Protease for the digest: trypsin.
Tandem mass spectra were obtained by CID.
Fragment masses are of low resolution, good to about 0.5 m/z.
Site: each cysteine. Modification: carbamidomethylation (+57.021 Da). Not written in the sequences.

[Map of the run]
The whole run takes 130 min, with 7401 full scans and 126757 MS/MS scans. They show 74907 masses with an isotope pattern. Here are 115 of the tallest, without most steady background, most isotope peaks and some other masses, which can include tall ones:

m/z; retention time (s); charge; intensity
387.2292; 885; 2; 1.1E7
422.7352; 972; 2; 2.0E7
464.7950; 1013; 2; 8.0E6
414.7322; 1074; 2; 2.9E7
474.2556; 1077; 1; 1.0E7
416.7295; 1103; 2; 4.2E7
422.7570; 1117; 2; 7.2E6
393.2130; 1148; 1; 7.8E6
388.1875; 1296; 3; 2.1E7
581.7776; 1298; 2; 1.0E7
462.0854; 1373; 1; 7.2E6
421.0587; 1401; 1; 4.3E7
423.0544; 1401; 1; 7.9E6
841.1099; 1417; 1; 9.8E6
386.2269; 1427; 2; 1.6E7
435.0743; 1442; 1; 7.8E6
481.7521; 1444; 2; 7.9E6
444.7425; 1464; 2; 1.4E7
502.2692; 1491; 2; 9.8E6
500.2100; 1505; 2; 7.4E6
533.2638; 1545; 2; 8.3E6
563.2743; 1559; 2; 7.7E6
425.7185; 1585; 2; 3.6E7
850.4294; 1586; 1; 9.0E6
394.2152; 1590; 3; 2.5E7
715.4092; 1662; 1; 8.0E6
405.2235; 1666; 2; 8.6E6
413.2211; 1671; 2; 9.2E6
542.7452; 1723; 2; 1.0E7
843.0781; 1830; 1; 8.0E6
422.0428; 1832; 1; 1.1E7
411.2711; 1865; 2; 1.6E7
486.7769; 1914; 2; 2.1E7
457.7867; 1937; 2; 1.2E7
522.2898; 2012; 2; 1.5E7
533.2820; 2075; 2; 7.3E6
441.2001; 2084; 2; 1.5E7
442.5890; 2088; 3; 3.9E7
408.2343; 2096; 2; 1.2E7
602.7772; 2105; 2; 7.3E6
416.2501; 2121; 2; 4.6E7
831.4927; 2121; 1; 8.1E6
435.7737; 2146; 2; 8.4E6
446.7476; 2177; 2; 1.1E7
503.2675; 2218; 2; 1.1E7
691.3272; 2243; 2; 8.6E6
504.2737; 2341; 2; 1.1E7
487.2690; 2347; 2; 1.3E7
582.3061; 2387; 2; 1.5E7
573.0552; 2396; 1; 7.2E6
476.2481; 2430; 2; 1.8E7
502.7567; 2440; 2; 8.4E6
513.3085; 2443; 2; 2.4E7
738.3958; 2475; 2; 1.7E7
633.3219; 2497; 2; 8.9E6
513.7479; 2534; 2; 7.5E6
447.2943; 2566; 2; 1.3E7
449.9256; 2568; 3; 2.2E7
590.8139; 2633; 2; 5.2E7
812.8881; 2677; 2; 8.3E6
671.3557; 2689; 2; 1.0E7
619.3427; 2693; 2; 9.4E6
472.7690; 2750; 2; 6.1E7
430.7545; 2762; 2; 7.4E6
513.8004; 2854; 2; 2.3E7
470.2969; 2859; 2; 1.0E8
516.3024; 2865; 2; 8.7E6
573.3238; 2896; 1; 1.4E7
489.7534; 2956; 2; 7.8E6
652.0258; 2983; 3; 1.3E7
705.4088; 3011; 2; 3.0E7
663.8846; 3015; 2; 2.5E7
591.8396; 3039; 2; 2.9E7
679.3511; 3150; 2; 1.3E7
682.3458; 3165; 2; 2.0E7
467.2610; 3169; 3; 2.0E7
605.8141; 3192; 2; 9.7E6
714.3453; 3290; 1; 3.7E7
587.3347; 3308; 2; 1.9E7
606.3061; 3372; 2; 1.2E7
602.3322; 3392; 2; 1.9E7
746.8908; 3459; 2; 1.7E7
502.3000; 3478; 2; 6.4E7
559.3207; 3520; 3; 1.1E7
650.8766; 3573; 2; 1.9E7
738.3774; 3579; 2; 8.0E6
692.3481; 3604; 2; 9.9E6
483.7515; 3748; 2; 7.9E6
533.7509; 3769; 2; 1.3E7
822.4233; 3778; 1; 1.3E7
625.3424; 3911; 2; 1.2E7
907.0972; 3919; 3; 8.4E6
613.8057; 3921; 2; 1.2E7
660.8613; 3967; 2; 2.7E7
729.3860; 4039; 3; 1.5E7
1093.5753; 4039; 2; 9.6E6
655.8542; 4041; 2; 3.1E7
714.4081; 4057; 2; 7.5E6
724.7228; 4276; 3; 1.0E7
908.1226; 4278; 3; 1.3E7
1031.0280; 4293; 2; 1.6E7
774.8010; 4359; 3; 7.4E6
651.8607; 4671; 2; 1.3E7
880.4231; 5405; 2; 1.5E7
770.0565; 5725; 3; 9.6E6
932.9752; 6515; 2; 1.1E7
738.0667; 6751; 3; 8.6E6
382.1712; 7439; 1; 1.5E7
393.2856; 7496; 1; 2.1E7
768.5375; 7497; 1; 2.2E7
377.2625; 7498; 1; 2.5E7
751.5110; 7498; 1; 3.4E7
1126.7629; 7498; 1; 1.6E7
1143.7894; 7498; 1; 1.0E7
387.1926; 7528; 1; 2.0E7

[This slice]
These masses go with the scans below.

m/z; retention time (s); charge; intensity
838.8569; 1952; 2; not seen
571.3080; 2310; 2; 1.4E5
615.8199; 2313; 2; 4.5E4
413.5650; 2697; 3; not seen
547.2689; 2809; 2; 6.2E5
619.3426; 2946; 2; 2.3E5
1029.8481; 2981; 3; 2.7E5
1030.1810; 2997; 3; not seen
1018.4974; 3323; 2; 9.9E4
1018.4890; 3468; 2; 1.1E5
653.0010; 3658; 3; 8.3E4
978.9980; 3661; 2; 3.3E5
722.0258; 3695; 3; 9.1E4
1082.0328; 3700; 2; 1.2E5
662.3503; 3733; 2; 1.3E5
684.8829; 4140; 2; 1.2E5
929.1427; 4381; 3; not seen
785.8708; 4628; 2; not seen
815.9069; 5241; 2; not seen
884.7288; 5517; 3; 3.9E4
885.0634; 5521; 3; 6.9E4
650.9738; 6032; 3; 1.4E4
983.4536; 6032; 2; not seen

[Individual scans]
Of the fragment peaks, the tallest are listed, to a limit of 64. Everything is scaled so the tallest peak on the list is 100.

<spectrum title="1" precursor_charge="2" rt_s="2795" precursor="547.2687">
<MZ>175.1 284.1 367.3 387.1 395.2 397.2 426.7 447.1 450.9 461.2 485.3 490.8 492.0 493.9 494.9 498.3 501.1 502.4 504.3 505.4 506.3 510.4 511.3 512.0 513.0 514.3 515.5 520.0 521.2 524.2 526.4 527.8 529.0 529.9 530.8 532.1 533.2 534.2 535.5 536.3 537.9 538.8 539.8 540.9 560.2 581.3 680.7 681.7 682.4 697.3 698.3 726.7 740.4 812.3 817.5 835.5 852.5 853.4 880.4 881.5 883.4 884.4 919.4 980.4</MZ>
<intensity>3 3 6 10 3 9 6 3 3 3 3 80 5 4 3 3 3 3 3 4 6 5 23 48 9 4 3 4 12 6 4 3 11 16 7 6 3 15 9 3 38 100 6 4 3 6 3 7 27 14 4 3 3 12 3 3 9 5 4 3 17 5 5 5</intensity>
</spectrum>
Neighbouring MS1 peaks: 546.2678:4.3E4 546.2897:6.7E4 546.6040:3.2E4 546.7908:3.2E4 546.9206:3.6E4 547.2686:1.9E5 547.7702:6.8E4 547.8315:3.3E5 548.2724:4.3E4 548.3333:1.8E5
Explained peaks: y(1) +R 175.1, y(3) +PD 387.1, y(4) +F 534.2, y(5) +Y 697.3, y(6) +D 812.3, y(7) +A 883.4, y(8) +P 980.4, y(8)(2+) 490.8, b(4) 397.2, b(5) +Y 560.2, b(8) +FPD 919.4, precursor-H2O(2+) 537.9, y(5)+i 698.3, y(7)+i 884.4
Suggested sequence: LPADYFPDR
Match probability: 99%

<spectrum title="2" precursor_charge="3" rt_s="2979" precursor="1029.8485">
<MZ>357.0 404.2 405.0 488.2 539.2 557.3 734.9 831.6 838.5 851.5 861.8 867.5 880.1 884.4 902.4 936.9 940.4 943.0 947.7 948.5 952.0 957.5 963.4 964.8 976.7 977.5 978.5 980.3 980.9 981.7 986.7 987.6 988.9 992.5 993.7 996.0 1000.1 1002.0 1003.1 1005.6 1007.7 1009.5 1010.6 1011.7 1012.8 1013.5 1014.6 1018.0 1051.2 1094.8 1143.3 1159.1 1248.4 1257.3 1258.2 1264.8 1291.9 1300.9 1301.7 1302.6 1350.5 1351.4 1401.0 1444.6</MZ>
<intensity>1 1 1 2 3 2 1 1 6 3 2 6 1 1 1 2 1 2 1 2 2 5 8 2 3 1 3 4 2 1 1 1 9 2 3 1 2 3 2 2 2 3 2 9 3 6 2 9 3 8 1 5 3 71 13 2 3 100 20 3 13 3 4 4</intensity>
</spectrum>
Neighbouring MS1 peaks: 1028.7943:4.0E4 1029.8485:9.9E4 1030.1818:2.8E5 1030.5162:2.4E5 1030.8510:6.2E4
Explained peaks: y(10) 1013.5, y(20)(2+) 1051.2, y(21)(2+) +S 1094.8, y(22)(2+) +E 1159.1, y(24)(2+) +PV 1257.3, y(24)(3+) 838.5, y(25)(2+) +S 1300.9, y(25)(3+) 867.5, y(26)(2+) +V 1350.5, y(27)(2+) +T 1401.0, y(28)(3+) +S 963.4, y(10)+i 1014.6
Suggested sequence: ISSTVSPVESSQTTAEVQKDPLGADVGEQK
Match probability: 90%

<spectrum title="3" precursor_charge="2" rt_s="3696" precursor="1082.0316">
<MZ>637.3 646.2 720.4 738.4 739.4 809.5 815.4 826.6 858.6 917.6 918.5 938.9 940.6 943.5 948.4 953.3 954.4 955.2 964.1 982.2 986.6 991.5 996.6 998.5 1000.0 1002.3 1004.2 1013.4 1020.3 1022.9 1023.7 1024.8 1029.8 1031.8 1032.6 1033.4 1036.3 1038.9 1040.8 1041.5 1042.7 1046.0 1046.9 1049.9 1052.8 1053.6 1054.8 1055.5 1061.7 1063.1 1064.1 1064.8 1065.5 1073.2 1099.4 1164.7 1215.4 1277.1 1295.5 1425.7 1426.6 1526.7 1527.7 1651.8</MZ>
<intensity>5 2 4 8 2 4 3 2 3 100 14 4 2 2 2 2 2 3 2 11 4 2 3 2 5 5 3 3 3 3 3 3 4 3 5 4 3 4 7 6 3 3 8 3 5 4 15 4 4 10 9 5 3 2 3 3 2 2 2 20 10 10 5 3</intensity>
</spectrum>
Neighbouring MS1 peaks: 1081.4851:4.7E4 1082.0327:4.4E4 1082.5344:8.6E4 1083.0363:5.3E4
Explained peaks: y(6) 646.2, y(7) +Y 809.5, y(12) 1425.7, y(13) +T 1526.7, y(16)(2+) +PPI 917.6, y(17)(2+) +E 982.2, y(18)(2+) +T 1032.6, b(6) 637.3, b(7) +T 738.4, b(7)-H2O 720.4, precursor-H2O(2+) 1073.2, b(7)+i 739.4, y(12)+i 1426.6, y(13)+i 1527.7
Suggested sequence: VTEPPITPIYNEYGEVEGR
Match probability: 99%

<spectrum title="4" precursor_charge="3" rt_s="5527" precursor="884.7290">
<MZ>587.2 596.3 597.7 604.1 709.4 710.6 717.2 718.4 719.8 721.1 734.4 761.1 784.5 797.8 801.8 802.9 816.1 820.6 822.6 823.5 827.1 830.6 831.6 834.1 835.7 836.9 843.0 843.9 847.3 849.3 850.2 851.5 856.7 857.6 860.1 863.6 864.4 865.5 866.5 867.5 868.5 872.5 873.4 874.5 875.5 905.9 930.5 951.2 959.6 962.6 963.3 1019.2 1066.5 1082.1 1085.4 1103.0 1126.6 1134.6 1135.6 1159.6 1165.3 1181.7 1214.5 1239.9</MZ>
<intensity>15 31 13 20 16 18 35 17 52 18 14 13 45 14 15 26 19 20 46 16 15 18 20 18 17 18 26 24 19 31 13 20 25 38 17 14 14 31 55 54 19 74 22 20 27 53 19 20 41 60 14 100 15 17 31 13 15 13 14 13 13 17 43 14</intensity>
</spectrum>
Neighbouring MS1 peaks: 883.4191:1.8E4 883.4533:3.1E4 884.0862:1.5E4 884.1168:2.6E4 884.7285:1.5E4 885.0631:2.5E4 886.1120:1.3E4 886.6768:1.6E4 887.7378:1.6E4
Explained peaks: y(5) 604.1, y(6) +L 717.2, y(7) +F 864.4, y(9) +DS 1066.5, y(12)(2+) +PFQ 719.8, y(13)(2+) +E 784.5, b(7) 734.4, b(10) +MGY 1085.4, b(11) +E 1214.5, b(15)(2+) 851.5, y(5)-NH3 587.2, b(8)-H2O or y(7)-NH3 847.3, b(8) or y(14)(2+) 865.5, b(17)-H2O(2+) or y(16)(2+) 959.6, y(6)+i 718.4
Suggested sequence: IGMAFDVMGYEPFQDSFLDDQAR
Match probability: 90%

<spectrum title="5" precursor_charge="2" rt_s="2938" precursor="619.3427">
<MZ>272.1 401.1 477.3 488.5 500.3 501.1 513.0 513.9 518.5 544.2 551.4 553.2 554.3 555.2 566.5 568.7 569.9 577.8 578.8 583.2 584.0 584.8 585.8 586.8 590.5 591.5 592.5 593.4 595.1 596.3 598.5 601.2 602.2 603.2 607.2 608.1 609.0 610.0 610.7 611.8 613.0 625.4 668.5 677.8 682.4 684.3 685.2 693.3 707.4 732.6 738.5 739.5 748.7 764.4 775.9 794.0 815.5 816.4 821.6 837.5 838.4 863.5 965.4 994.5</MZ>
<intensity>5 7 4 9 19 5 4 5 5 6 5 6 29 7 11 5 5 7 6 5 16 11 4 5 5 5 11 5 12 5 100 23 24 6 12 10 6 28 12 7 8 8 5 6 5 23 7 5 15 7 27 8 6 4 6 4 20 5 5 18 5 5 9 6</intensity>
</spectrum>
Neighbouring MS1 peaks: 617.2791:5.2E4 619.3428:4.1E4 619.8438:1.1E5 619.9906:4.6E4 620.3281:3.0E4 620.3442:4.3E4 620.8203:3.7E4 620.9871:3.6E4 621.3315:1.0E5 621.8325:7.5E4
Explained peaks: y(5) 554.3, y(6) +A 625.4, y(7) +L 738.5, y(8) +V 837.5, b(4) 401.1, b(5) +V 500.3, b(7) +LA 684.3, b(10) +PVN 994.5, b(5)+i 501.1, y(5)+i 555.2, b(7)+i 685.2, y(7)+i 739.5, y(8)+i 838.4
Suggested sequence: DGEVVLAPVNPK
Match probability: 90%

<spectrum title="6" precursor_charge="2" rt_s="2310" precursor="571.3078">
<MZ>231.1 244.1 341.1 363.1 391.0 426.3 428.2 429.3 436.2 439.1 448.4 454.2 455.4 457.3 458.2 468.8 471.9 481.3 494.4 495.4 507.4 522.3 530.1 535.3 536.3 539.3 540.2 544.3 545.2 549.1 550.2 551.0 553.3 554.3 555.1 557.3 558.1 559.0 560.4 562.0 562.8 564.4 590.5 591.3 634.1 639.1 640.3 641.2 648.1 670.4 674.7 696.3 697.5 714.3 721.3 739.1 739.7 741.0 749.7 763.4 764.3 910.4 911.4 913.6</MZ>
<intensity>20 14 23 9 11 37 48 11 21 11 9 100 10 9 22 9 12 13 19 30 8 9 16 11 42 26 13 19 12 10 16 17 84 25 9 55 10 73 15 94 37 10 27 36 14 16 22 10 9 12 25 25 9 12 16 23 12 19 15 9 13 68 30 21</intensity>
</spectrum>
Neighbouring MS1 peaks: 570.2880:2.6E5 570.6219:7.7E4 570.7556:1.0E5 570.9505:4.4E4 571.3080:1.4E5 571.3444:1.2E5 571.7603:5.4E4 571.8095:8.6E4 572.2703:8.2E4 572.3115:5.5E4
Explained peaks: y(4) 428.2, y(5) +E 557.3, y(6) +I 670.4, y(8) +DQ 913.6, y(8)(2+) 457.3, b(6) 714.3, b(4)-H2O 454.2, b(6)-H2O 696.3, precursor-H2O(2+) 562.0, y(4)+i 429.3, b(4)-H2O+i 455.4, y(5)+i 558.1, b(6)-H2O+i 697.5
Suggested sequence: EVDQIEPALK
Match probability: 70%

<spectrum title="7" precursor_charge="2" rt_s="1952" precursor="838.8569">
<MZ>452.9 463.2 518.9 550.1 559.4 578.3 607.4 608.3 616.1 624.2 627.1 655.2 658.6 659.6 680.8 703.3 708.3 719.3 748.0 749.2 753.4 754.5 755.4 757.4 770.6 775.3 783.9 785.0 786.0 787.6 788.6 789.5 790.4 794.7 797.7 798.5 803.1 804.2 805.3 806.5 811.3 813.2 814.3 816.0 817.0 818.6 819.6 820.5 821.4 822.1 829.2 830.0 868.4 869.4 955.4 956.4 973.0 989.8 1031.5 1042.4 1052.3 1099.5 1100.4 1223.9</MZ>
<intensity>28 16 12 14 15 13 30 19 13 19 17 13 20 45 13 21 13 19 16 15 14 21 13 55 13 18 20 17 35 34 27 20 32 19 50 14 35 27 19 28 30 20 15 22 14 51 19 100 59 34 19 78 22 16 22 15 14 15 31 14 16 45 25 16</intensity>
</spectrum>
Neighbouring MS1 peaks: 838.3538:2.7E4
Explained peaks: y(5) 463.2, y(6) +S 550.1, y(8) +FG 754.5, y(9) +G 811.3, y(10) +G 868.4, y(11) +S 955.4, y(12) +S 1042.4, y(13) +G 1099.5, y(16)(2+) +GGF 680.8, b(10)-H2O 703.3, precursor-H2O(2+) 829.2, y(8)+i 755.4, y(11)+i 956.4, y(13)+i 1100.4
Suggested sequence: SGGGGGGFGSSGGFGSSGSGR isolated at M+1
Match probability: 99%

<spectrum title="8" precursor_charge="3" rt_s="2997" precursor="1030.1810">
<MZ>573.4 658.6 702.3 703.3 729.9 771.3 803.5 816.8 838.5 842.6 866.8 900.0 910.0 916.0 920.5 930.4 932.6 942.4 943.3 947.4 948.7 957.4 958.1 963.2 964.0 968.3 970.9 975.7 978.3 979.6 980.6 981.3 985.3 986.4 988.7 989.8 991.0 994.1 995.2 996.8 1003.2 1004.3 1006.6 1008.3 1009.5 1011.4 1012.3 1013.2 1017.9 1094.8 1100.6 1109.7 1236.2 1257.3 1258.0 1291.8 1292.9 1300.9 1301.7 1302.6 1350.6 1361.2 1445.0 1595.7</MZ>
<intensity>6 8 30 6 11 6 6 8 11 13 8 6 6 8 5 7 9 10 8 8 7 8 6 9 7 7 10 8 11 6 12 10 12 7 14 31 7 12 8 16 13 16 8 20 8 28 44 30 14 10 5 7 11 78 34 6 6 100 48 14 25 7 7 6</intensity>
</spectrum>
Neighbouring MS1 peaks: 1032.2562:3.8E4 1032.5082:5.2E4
Explained peaks: y(8) 803.5, y(16)(2+) 842.6, y(21)(2+) 1094.8, y(24)(2+) +PVE 1257.3, y(24)(3+) 838.5, y(25)(2+) +S 1300.9, y(26)(2+) +V 1350.6, y(28)(3+) +ST 963.2, b(8) 771.3, b(19)(2+) 980.6
Suggested sequence: ISSTVSPVESSQTTAEVQKDPLGADVGEQK isolated at M+1
Match probability: 85%

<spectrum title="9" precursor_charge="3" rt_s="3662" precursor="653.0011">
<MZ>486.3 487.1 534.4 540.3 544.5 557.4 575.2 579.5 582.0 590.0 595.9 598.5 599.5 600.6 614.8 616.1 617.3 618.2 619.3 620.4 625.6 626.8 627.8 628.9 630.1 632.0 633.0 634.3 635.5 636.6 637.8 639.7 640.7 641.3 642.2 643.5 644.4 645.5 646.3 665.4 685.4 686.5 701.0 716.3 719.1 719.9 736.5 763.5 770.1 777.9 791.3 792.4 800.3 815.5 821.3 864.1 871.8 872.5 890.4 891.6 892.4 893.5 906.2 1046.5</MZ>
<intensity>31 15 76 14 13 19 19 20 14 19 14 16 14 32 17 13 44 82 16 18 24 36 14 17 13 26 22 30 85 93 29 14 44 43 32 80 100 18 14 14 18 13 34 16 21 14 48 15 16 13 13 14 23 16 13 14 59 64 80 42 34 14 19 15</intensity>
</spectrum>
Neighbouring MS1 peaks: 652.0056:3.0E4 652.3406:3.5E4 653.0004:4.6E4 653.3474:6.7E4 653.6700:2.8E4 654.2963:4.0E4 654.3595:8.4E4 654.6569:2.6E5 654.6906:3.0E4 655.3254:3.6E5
Explained peaks: y(4) 486.3, y(5) +A 557.4, y(7) +GA 685.4, y(8) +D 800.3, y(11)(2+) +PVA 534.4, b(5) 575.2, b(7) +SE 791.3, b(8) +V 890.4, b(11)(2+) +PVA 579.5, b(13)(2+) +DG 665.4, b(14)(2+) +A 701.0, b(15)(2+) +A 736.5, y(5)-NH3 540.3, b(8)+i 891.6
Suggested sequence: QFLGESEVPVADGAAPEIK
Match probability: 90%

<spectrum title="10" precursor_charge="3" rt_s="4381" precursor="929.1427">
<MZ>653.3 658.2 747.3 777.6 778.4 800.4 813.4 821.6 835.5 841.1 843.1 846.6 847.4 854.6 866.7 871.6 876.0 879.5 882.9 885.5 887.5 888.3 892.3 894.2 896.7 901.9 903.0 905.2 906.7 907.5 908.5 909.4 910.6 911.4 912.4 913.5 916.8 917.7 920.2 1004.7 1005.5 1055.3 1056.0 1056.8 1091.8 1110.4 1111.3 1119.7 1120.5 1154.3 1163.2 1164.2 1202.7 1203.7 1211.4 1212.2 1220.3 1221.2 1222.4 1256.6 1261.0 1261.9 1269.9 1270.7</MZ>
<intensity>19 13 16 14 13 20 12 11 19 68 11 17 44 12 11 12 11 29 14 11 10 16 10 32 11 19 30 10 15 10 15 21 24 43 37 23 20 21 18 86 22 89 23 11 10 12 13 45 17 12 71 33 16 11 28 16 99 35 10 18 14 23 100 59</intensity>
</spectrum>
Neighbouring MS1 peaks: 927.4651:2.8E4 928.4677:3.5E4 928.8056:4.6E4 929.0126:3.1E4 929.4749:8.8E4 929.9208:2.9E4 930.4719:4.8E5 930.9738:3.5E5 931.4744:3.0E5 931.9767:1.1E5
Explained peaks: y(5) 653.3, y(6) +F 800.4, y(15)(2+) 892.3, y(17)(2+) +PQ 1004.7, y(18)(2+) +T 1055.3, y(19)(2+) +E 1119.7, y(20)(2+) +S 1163.2, y(21)(2+) +N 1220.3, y(22)(2+) or y(10) 1269.9
Suggested sequence: FVVNSETPQEVEVGKDIIFTYDVR isolated at M+1
Match probability: 98%

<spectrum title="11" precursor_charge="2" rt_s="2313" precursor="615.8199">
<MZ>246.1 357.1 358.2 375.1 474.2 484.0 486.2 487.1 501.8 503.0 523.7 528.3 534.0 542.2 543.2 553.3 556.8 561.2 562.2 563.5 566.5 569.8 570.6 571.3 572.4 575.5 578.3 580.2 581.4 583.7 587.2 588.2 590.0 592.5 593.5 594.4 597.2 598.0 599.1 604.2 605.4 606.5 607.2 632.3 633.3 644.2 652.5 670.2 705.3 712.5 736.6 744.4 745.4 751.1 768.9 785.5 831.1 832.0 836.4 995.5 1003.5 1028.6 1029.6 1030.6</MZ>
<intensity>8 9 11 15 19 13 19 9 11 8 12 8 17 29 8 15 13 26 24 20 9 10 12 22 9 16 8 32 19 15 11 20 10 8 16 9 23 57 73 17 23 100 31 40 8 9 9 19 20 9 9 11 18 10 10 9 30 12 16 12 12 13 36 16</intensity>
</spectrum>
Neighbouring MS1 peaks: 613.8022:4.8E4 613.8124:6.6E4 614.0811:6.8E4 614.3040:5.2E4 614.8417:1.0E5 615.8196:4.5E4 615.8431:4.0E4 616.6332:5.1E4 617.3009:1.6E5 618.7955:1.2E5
Explained peaks: y(2) +AR 246.1, y(3) +E 375.1, y(4) +V 474.2, y(5) +S 561.2, y(6) +A 632.3, y(7) +L 745.4, y(9)(2+) +EQ 501.8, b(4) 486.2, b(5) +L 599.1, b(6) +A 670.2, y(3)-H2O 357.1, precursor-H2O(2+) 606.5, b(4)+i 487.1, y(6)+i 633.3
Suggested sequence: IDEQLASVEAR
Match probability: 99%

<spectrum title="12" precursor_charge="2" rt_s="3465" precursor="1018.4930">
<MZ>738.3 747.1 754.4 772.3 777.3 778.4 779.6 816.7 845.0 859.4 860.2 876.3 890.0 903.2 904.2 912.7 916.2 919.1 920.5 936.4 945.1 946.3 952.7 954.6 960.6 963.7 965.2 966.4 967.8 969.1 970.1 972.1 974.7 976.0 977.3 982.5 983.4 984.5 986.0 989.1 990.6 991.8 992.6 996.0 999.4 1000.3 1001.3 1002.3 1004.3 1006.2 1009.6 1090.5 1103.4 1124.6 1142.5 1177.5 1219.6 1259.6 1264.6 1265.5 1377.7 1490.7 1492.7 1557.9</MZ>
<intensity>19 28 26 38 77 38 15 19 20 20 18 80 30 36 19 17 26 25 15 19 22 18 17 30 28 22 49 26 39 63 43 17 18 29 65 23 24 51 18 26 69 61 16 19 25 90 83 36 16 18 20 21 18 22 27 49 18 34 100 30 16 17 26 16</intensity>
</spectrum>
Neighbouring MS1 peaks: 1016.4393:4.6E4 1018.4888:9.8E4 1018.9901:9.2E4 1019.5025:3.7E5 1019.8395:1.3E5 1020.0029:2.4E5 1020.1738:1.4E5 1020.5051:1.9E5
Explained peaks: y(7) 777.3, y(8) +V 876.3, y(10) +TI 1090.5, y(11) +S 1177.5, y(12) +S 1264.6, y(13) +I 1377.7, y(14) +L 1490.7, y(16)(2+) +CQ 890.0, b(7) 772.3, b(8) +S 859.4, b(12) 1259.6, b(7)-H2O 754.4, b(11)-H2O 1142.5, precursor-H2O(2+) 1009.6, y(7)+i 778.4, y(12)+i 1265.5
Suggested sequence: GVTCQLISSTIVDSNN(deam)GNR
Match probability: 65%
Other possibilities: GVTCQLISSTIVDSN(deam)NGNR, probability 15%; GVTCQLISSTIVDSNNGN(deam)R, probability 15%
Positional isomers that this scan does not fully resolve.

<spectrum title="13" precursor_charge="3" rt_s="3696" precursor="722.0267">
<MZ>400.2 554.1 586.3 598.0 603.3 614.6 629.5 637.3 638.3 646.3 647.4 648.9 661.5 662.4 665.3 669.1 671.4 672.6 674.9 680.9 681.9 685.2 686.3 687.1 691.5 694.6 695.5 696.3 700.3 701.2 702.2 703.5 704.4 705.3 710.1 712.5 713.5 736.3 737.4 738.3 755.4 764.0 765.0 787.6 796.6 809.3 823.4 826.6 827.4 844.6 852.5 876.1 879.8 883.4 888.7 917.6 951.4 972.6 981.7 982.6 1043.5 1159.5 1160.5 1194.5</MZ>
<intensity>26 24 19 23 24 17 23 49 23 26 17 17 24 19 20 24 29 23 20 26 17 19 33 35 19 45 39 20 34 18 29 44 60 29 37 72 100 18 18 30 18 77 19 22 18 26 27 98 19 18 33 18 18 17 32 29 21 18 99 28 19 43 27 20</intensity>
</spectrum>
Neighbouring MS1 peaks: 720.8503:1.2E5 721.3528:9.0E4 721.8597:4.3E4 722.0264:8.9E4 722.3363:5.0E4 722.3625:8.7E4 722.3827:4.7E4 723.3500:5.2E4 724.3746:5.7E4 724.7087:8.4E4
Explained peaks: y(6) 646.3, y(7) +Y 809.3, y(11)(2+) 665.3, y(12)(2+) +P 713.5, y(13)(2+) +T 764.0, y(16)(2+) +PPI 917.6, b(6) 637.3, b(7) +T 738.3, b(15)(2+) 852.5, b(12)-H2O(2+) 669.1, b(6)+i 638.3
Suggested sequence: VTEPPITPIYNEYGEVEGR isolated at M+1
Match probability: 55%

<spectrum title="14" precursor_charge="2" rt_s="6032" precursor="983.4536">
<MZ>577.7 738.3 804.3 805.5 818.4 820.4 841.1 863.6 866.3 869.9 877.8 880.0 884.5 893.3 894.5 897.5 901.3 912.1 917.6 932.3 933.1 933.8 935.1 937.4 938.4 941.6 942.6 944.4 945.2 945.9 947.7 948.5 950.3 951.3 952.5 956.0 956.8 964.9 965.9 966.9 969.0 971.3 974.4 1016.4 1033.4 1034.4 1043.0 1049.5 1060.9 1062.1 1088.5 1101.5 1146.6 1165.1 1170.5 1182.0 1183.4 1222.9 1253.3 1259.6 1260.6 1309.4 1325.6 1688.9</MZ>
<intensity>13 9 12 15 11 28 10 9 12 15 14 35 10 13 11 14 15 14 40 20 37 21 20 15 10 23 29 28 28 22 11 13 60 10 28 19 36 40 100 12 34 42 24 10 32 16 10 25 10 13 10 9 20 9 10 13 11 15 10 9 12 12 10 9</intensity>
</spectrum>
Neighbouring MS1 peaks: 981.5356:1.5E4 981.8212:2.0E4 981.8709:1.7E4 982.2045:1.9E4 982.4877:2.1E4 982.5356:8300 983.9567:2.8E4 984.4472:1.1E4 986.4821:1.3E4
Explained peaks: y(6) 804.3, y(7) +Q 932.3, y(8) +T 1033.4, y(9) +I 1146.6, y(10) +L 1259.6, b(7) 820.4, b(11) 1325.6, b(14) +FDT 1688.9, b(9)-H2O or y(8)-NH3 1016.4, precursor-H2O(2+) 974.4
Suggested sequence: DVMDM(ox)VLITQYFDTMK
Match probability: 60%
Other possibilities: DVM(ox)DMVLITQYFDTMK, probability 30%
Positional isomers that this scan does not fully resolve.

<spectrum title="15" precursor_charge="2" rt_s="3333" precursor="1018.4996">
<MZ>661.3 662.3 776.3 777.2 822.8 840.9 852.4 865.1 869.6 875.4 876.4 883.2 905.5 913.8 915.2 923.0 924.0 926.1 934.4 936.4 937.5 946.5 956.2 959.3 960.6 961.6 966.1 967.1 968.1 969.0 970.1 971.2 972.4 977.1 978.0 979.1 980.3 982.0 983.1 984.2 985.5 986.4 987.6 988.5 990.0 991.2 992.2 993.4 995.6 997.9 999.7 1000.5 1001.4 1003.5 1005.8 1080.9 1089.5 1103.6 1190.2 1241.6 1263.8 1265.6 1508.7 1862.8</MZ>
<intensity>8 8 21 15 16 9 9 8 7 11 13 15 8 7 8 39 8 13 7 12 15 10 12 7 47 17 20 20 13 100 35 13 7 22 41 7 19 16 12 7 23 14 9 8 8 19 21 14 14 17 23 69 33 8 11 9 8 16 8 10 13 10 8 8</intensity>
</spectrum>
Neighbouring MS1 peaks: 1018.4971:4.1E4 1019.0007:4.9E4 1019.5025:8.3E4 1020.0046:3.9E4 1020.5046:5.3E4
Explained peaks: y(6) 661.3, y(7) +D 776.3, y(8) +V 875.4, y(10) +TI 1089.5, y(12) +SS 1263.8, y(18)(2+) 990.0, b(9) 946.5, b(12)-H2O 1241.6
Suggested sequence: GVTCQLISSTIVDSNNGNR isolated at M+1
Match probability: 60%

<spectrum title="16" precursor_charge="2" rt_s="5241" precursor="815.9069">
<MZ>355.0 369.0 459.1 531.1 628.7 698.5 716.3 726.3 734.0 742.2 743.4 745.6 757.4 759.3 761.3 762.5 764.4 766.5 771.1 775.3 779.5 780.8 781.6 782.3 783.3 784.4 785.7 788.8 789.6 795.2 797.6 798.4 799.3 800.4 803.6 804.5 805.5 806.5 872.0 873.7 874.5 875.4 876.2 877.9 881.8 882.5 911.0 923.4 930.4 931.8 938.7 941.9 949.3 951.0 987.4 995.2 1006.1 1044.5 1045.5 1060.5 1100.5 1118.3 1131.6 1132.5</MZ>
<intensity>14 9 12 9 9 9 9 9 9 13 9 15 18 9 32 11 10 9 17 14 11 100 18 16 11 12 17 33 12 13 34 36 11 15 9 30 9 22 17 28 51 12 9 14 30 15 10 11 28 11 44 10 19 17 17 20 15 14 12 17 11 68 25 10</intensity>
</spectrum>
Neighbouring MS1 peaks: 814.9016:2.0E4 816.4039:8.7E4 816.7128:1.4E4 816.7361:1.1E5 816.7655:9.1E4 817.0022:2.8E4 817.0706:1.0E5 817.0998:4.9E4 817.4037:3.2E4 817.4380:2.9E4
Explained peaks: y(6) 761.3, y(7) +L 874.5, y(8) +I 987.4, y(9) +G 1044.5, y(10) +S 1131.6, b(7) 757.4, b(10) +LDD 1100.5, b(3)-H2O 369.0, y(7)+i 875.4, y(10)+i 1132.5
Suggested sequence: EAWLSGILDDLDQR
Match probability: 99%

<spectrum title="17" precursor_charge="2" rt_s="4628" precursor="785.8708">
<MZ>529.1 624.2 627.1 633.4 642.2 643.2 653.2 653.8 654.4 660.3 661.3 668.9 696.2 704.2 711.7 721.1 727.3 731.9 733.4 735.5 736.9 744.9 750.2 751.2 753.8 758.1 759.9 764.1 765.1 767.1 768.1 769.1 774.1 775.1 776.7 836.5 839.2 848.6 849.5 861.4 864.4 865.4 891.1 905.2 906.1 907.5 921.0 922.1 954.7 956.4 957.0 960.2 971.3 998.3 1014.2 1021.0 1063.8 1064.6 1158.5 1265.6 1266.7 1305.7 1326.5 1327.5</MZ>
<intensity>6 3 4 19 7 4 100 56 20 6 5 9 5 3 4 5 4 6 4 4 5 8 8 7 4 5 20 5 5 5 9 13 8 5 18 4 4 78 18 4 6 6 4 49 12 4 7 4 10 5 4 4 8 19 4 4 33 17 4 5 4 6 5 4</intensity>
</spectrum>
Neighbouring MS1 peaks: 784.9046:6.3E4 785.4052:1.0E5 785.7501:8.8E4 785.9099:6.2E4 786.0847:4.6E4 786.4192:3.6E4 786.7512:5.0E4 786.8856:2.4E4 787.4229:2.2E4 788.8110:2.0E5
Explained peaks: b(8) 861.4, precursor-H2O(2+) 776.7
Suggested sequence: EDKESNASTDHIPK
Match probability: 60%

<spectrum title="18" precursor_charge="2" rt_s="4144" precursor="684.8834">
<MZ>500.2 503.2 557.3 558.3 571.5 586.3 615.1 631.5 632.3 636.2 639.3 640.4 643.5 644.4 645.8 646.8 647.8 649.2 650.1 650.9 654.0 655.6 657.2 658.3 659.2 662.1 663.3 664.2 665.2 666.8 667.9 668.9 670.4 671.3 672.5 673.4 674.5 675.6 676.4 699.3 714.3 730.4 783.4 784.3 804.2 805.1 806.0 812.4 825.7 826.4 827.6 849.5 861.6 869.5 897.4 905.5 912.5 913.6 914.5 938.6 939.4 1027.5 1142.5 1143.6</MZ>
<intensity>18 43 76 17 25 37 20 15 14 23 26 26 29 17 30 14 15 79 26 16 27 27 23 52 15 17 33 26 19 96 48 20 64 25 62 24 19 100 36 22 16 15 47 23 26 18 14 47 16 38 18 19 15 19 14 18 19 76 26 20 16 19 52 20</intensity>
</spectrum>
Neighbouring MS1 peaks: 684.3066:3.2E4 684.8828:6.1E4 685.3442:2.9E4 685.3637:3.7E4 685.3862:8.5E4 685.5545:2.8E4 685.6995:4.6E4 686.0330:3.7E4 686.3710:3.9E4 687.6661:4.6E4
Explained peaks: y(5) 557.3, y(6) +L 670.4, y(7) +I 783.4, y(8) +E 912.5, y(9) +D 1027.5, y(10) +D 1142.5, b(5) 586.3, b(6) +I 699.3, b(7) +L 812.4, precursor-H2O(2+) 675.6, y(5)+i 558.3, y(6)+i 671.3, y(7)+i 784.3, y(10)+i 1143.6
Suggested sequence: LLDDEILPALEK
Match probability: 99%

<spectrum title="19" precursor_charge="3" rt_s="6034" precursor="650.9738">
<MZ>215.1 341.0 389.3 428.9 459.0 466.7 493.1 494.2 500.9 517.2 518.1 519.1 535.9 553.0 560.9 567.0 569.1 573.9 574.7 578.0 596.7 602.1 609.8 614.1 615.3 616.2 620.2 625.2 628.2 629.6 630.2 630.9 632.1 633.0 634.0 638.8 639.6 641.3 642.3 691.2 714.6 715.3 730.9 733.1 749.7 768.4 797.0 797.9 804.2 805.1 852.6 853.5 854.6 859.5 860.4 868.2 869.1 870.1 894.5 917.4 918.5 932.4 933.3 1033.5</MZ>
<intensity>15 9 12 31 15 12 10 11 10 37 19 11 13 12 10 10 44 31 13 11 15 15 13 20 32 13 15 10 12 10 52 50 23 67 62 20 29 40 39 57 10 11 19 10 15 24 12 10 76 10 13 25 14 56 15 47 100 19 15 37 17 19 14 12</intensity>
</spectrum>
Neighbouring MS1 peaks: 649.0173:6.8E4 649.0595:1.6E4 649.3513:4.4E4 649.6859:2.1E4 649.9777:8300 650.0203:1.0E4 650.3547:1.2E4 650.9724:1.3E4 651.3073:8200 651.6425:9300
Explained peaks: y(4) 494.2, y(5) +F 641.3, y(7) +QY 932.4, y(7)(2+) 466.7, y(8) +T 1033.5, y(8)(2+) 517.2, y(10)(2+) +LI 630.2, y(14)(2+) 868.2, b(2) +DV 215.1, b(6) 691.2, b(8) +LI 917.4, b(10)(2+) or y(9)(2+) 573.9, y(6) or b(7) 804.2, b(8)+i 918.5, y(7)+i 933.3
Suggested sequence: DVMDMVLITQYFDTMK isolated at M+1
Match probability: 90%

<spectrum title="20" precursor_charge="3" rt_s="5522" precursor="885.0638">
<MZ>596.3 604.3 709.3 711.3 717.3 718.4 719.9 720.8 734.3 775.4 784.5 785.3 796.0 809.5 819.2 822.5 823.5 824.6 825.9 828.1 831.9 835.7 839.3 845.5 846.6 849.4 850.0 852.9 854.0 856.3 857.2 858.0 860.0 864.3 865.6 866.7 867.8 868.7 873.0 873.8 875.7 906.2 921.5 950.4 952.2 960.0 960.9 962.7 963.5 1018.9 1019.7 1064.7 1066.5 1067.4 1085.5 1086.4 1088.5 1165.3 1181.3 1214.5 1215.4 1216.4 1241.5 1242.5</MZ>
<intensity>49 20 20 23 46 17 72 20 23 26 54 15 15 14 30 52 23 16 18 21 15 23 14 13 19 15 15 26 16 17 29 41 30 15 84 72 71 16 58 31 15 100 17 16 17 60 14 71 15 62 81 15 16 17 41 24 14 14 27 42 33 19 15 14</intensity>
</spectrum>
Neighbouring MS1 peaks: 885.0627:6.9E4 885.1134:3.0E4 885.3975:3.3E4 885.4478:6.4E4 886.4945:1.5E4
Explained peaks: y(5) 604.3, y(6) +L 717.3, y(7) +F 864.3, y(9) +DS 1066.5, y(12)(2+) +PFQ 719.9, y(13)(2+) +E 784.5, y(16)(2+) +MGY 960.0, y(21)(2+) 1241.5, b(7) 734.3, b(10) +MGY 1085.5, b(11) +E 1214.5, b(8) or y(14)(2+) 865.6, b(10)-H2O or y(18)(2+) 1067.4, y(6)+i 718.4, b(10)+i 1086.4, b(11)+i 1215.4
Suggested sequence: IGMAFDVMGYEPFQDSFLDDQAR isolated at M+1
Match probability: 90%

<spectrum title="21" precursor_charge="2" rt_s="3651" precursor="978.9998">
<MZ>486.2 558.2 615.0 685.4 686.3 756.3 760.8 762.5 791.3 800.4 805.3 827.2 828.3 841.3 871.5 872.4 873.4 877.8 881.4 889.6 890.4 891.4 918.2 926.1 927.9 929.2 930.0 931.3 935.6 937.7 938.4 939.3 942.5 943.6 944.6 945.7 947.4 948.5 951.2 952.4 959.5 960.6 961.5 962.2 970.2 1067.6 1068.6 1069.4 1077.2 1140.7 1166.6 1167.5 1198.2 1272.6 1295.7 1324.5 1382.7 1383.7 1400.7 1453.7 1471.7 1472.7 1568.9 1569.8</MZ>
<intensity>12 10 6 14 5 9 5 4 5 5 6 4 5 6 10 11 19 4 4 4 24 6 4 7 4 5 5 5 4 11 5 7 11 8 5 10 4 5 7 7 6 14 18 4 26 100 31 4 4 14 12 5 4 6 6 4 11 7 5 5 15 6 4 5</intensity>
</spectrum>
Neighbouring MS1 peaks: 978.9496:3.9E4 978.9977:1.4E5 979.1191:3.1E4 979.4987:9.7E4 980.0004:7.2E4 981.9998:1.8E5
The same neutral mass as scan 9, in a different charge state and at about the same time. Shared peaks include scan 9's b(7), b(8), y(4), y(7) and y(8).
Explained peaks: y(4) 486.2, y(7) +GAA 685.4, y(8) +D 800.4, y(9) +A 871.5, y(11) +PV 1067.6, y(12) +V 1166.6, y(13) +E 1295.7, y(14) +S 1382.7, y(15)(2+) +E 756.3, b(7) 791.3, b(8) +V 890.4, b(12) 1272.6, b(14) +GA 1400.7, b(15) +A 1471.7, b(5)-NH3 558.2, b(8)-H2O 872.4, b(8)-NH3 873.4, b(15)-H2O 1453.7, a(9) 959.5, precursor-H2O(2+) 970.2, y(7)+i 686.3, b(8)+i 891.4, y(11)+i 1068.6, y(12)+i 1167.5, b(15)+i 1472.7
Suggested sequence: QFLGESEVPVADGAAPEIK
Match probability: 99%

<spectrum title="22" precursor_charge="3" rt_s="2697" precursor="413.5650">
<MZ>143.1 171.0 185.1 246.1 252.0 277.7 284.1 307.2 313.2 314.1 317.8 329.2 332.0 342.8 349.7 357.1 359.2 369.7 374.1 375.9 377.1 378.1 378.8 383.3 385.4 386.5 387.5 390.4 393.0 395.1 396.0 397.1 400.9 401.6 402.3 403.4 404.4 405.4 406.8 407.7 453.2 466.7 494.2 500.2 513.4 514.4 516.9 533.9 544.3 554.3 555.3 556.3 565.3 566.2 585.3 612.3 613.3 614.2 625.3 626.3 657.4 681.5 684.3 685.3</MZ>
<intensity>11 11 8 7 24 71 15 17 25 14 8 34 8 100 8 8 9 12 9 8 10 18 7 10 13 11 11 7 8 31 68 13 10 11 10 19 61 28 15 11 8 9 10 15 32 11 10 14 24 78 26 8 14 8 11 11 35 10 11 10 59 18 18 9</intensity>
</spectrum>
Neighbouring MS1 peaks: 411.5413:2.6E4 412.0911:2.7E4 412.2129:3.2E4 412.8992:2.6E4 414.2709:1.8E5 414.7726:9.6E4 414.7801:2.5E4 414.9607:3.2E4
Explained peaks: y(5) 554.3, y(5)(2+) 277.7, y(6) +A 625.3, y(6)(2+) 313.2, y(7)(2+) +L 369.7, b(5) 500.2, b(6) +L 613.3, b(6)(2+) 307.2, b(7) +A 684.3, b(7)(2+) 342.8, y(5)+i 555.3, b(6)+i 614.2, b(7)+i 685.3
Suggested sequence: DGEVVLAPVNPK isolated at M+1
Match probability: 60%

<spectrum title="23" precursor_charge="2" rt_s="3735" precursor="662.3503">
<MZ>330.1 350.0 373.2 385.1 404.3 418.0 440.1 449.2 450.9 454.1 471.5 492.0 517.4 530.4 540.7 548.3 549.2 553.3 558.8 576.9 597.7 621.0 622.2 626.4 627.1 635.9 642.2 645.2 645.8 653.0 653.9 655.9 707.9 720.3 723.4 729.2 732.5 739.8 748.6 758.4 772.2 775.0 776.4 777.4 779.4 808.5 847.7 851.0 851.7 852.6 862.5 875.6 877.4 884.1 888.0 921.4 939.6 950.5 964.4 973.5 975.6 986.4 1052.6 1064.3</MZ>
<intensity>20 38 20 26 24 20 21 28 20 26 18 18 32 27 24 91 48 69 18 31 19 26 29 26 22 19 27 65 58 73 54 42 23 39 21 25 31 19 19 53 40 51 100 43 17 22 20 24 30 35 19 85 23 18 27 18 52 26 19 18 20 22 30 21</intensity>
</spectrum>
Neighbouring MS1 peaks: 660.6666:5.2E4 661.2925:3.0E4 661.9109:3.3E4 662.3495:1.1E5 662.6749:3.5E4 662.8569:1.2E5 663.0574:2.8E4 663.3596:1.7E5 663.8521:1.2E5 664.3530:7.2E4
Explained peaks: y(6) 776.4, y(7) +V 875.6, b(3) +YGE 350.0, b(4) +V 449.2, b(8) 939.6, b(9) +I 1052.6, b(8)-H2O 921.4, y(4)-H2O or b(5)-H2O 530.4, y(4) or b(5) 548.3, precursor-H2O(2+) 653.0, y(6)+i 777.4
Suggested sequence: YGEVVDIYIPR
Match probability: 99%

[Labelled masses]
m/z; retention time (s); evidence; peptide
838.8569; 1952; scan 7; SGGGGGGFGSSGGFGSSGSGR isolated at M+1
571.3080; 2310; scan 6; EVDQIEPALK (uncertain)
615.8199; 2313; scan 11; IDEQLASVEAR
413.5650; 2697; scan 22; DGEVVLAPVNPK isolated at M+1 (uncertain)
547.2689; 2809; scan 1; LPADYFPDR
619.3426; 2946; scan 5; DGEVVLAPVNPK
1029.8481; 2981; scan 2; ISSTVSPVESSQTTAEVQKDPLGADVGEQK
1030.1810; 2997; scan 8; ISSTVSPVESSQTTAEVQKDPLGADVGEQK isolated at M+1
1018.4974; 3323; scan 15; GVTCQLISSTIVDSNNGNR isolated at M+1 (uncertain)
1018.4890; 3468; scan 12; GVTCQLISSTIVDSNN(deam)GNR (site uncertain)
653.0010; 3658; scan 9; QFLGESEVPVADGAAPEIK
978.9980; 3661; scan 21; QFLGESEVPVADGAAPEIK
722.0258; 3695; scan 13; VTEPPITPIYNEYGEVEGR isolated at M+1 (uncertain)
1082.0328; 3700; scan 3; VTEPPITPIYNEYGEVEGR
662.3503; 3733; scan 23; YGEVVDIYIPR
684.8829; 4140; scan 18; LLDDEILPALEK
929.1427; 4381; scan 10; FVVNSETPQEVEVGKDIIFTYDVR isolated at M+1
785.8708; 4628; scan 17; EDKESNASTDHIPK (uncertain)
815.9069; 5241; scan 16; EAWLSGILDDLDQR
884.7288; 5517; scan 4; IGMAFDVMGYEPFQDSFLDDQAR
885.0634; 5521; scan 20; IGMAFDVMGYEPFQDSFLDDQAR isolated at M+1
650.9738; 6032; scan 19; DVMDMVLITQYFDTMK isolated at M+1
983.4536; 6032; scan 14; DVMDM(ox)VLITQYFDTMK (site uncertain)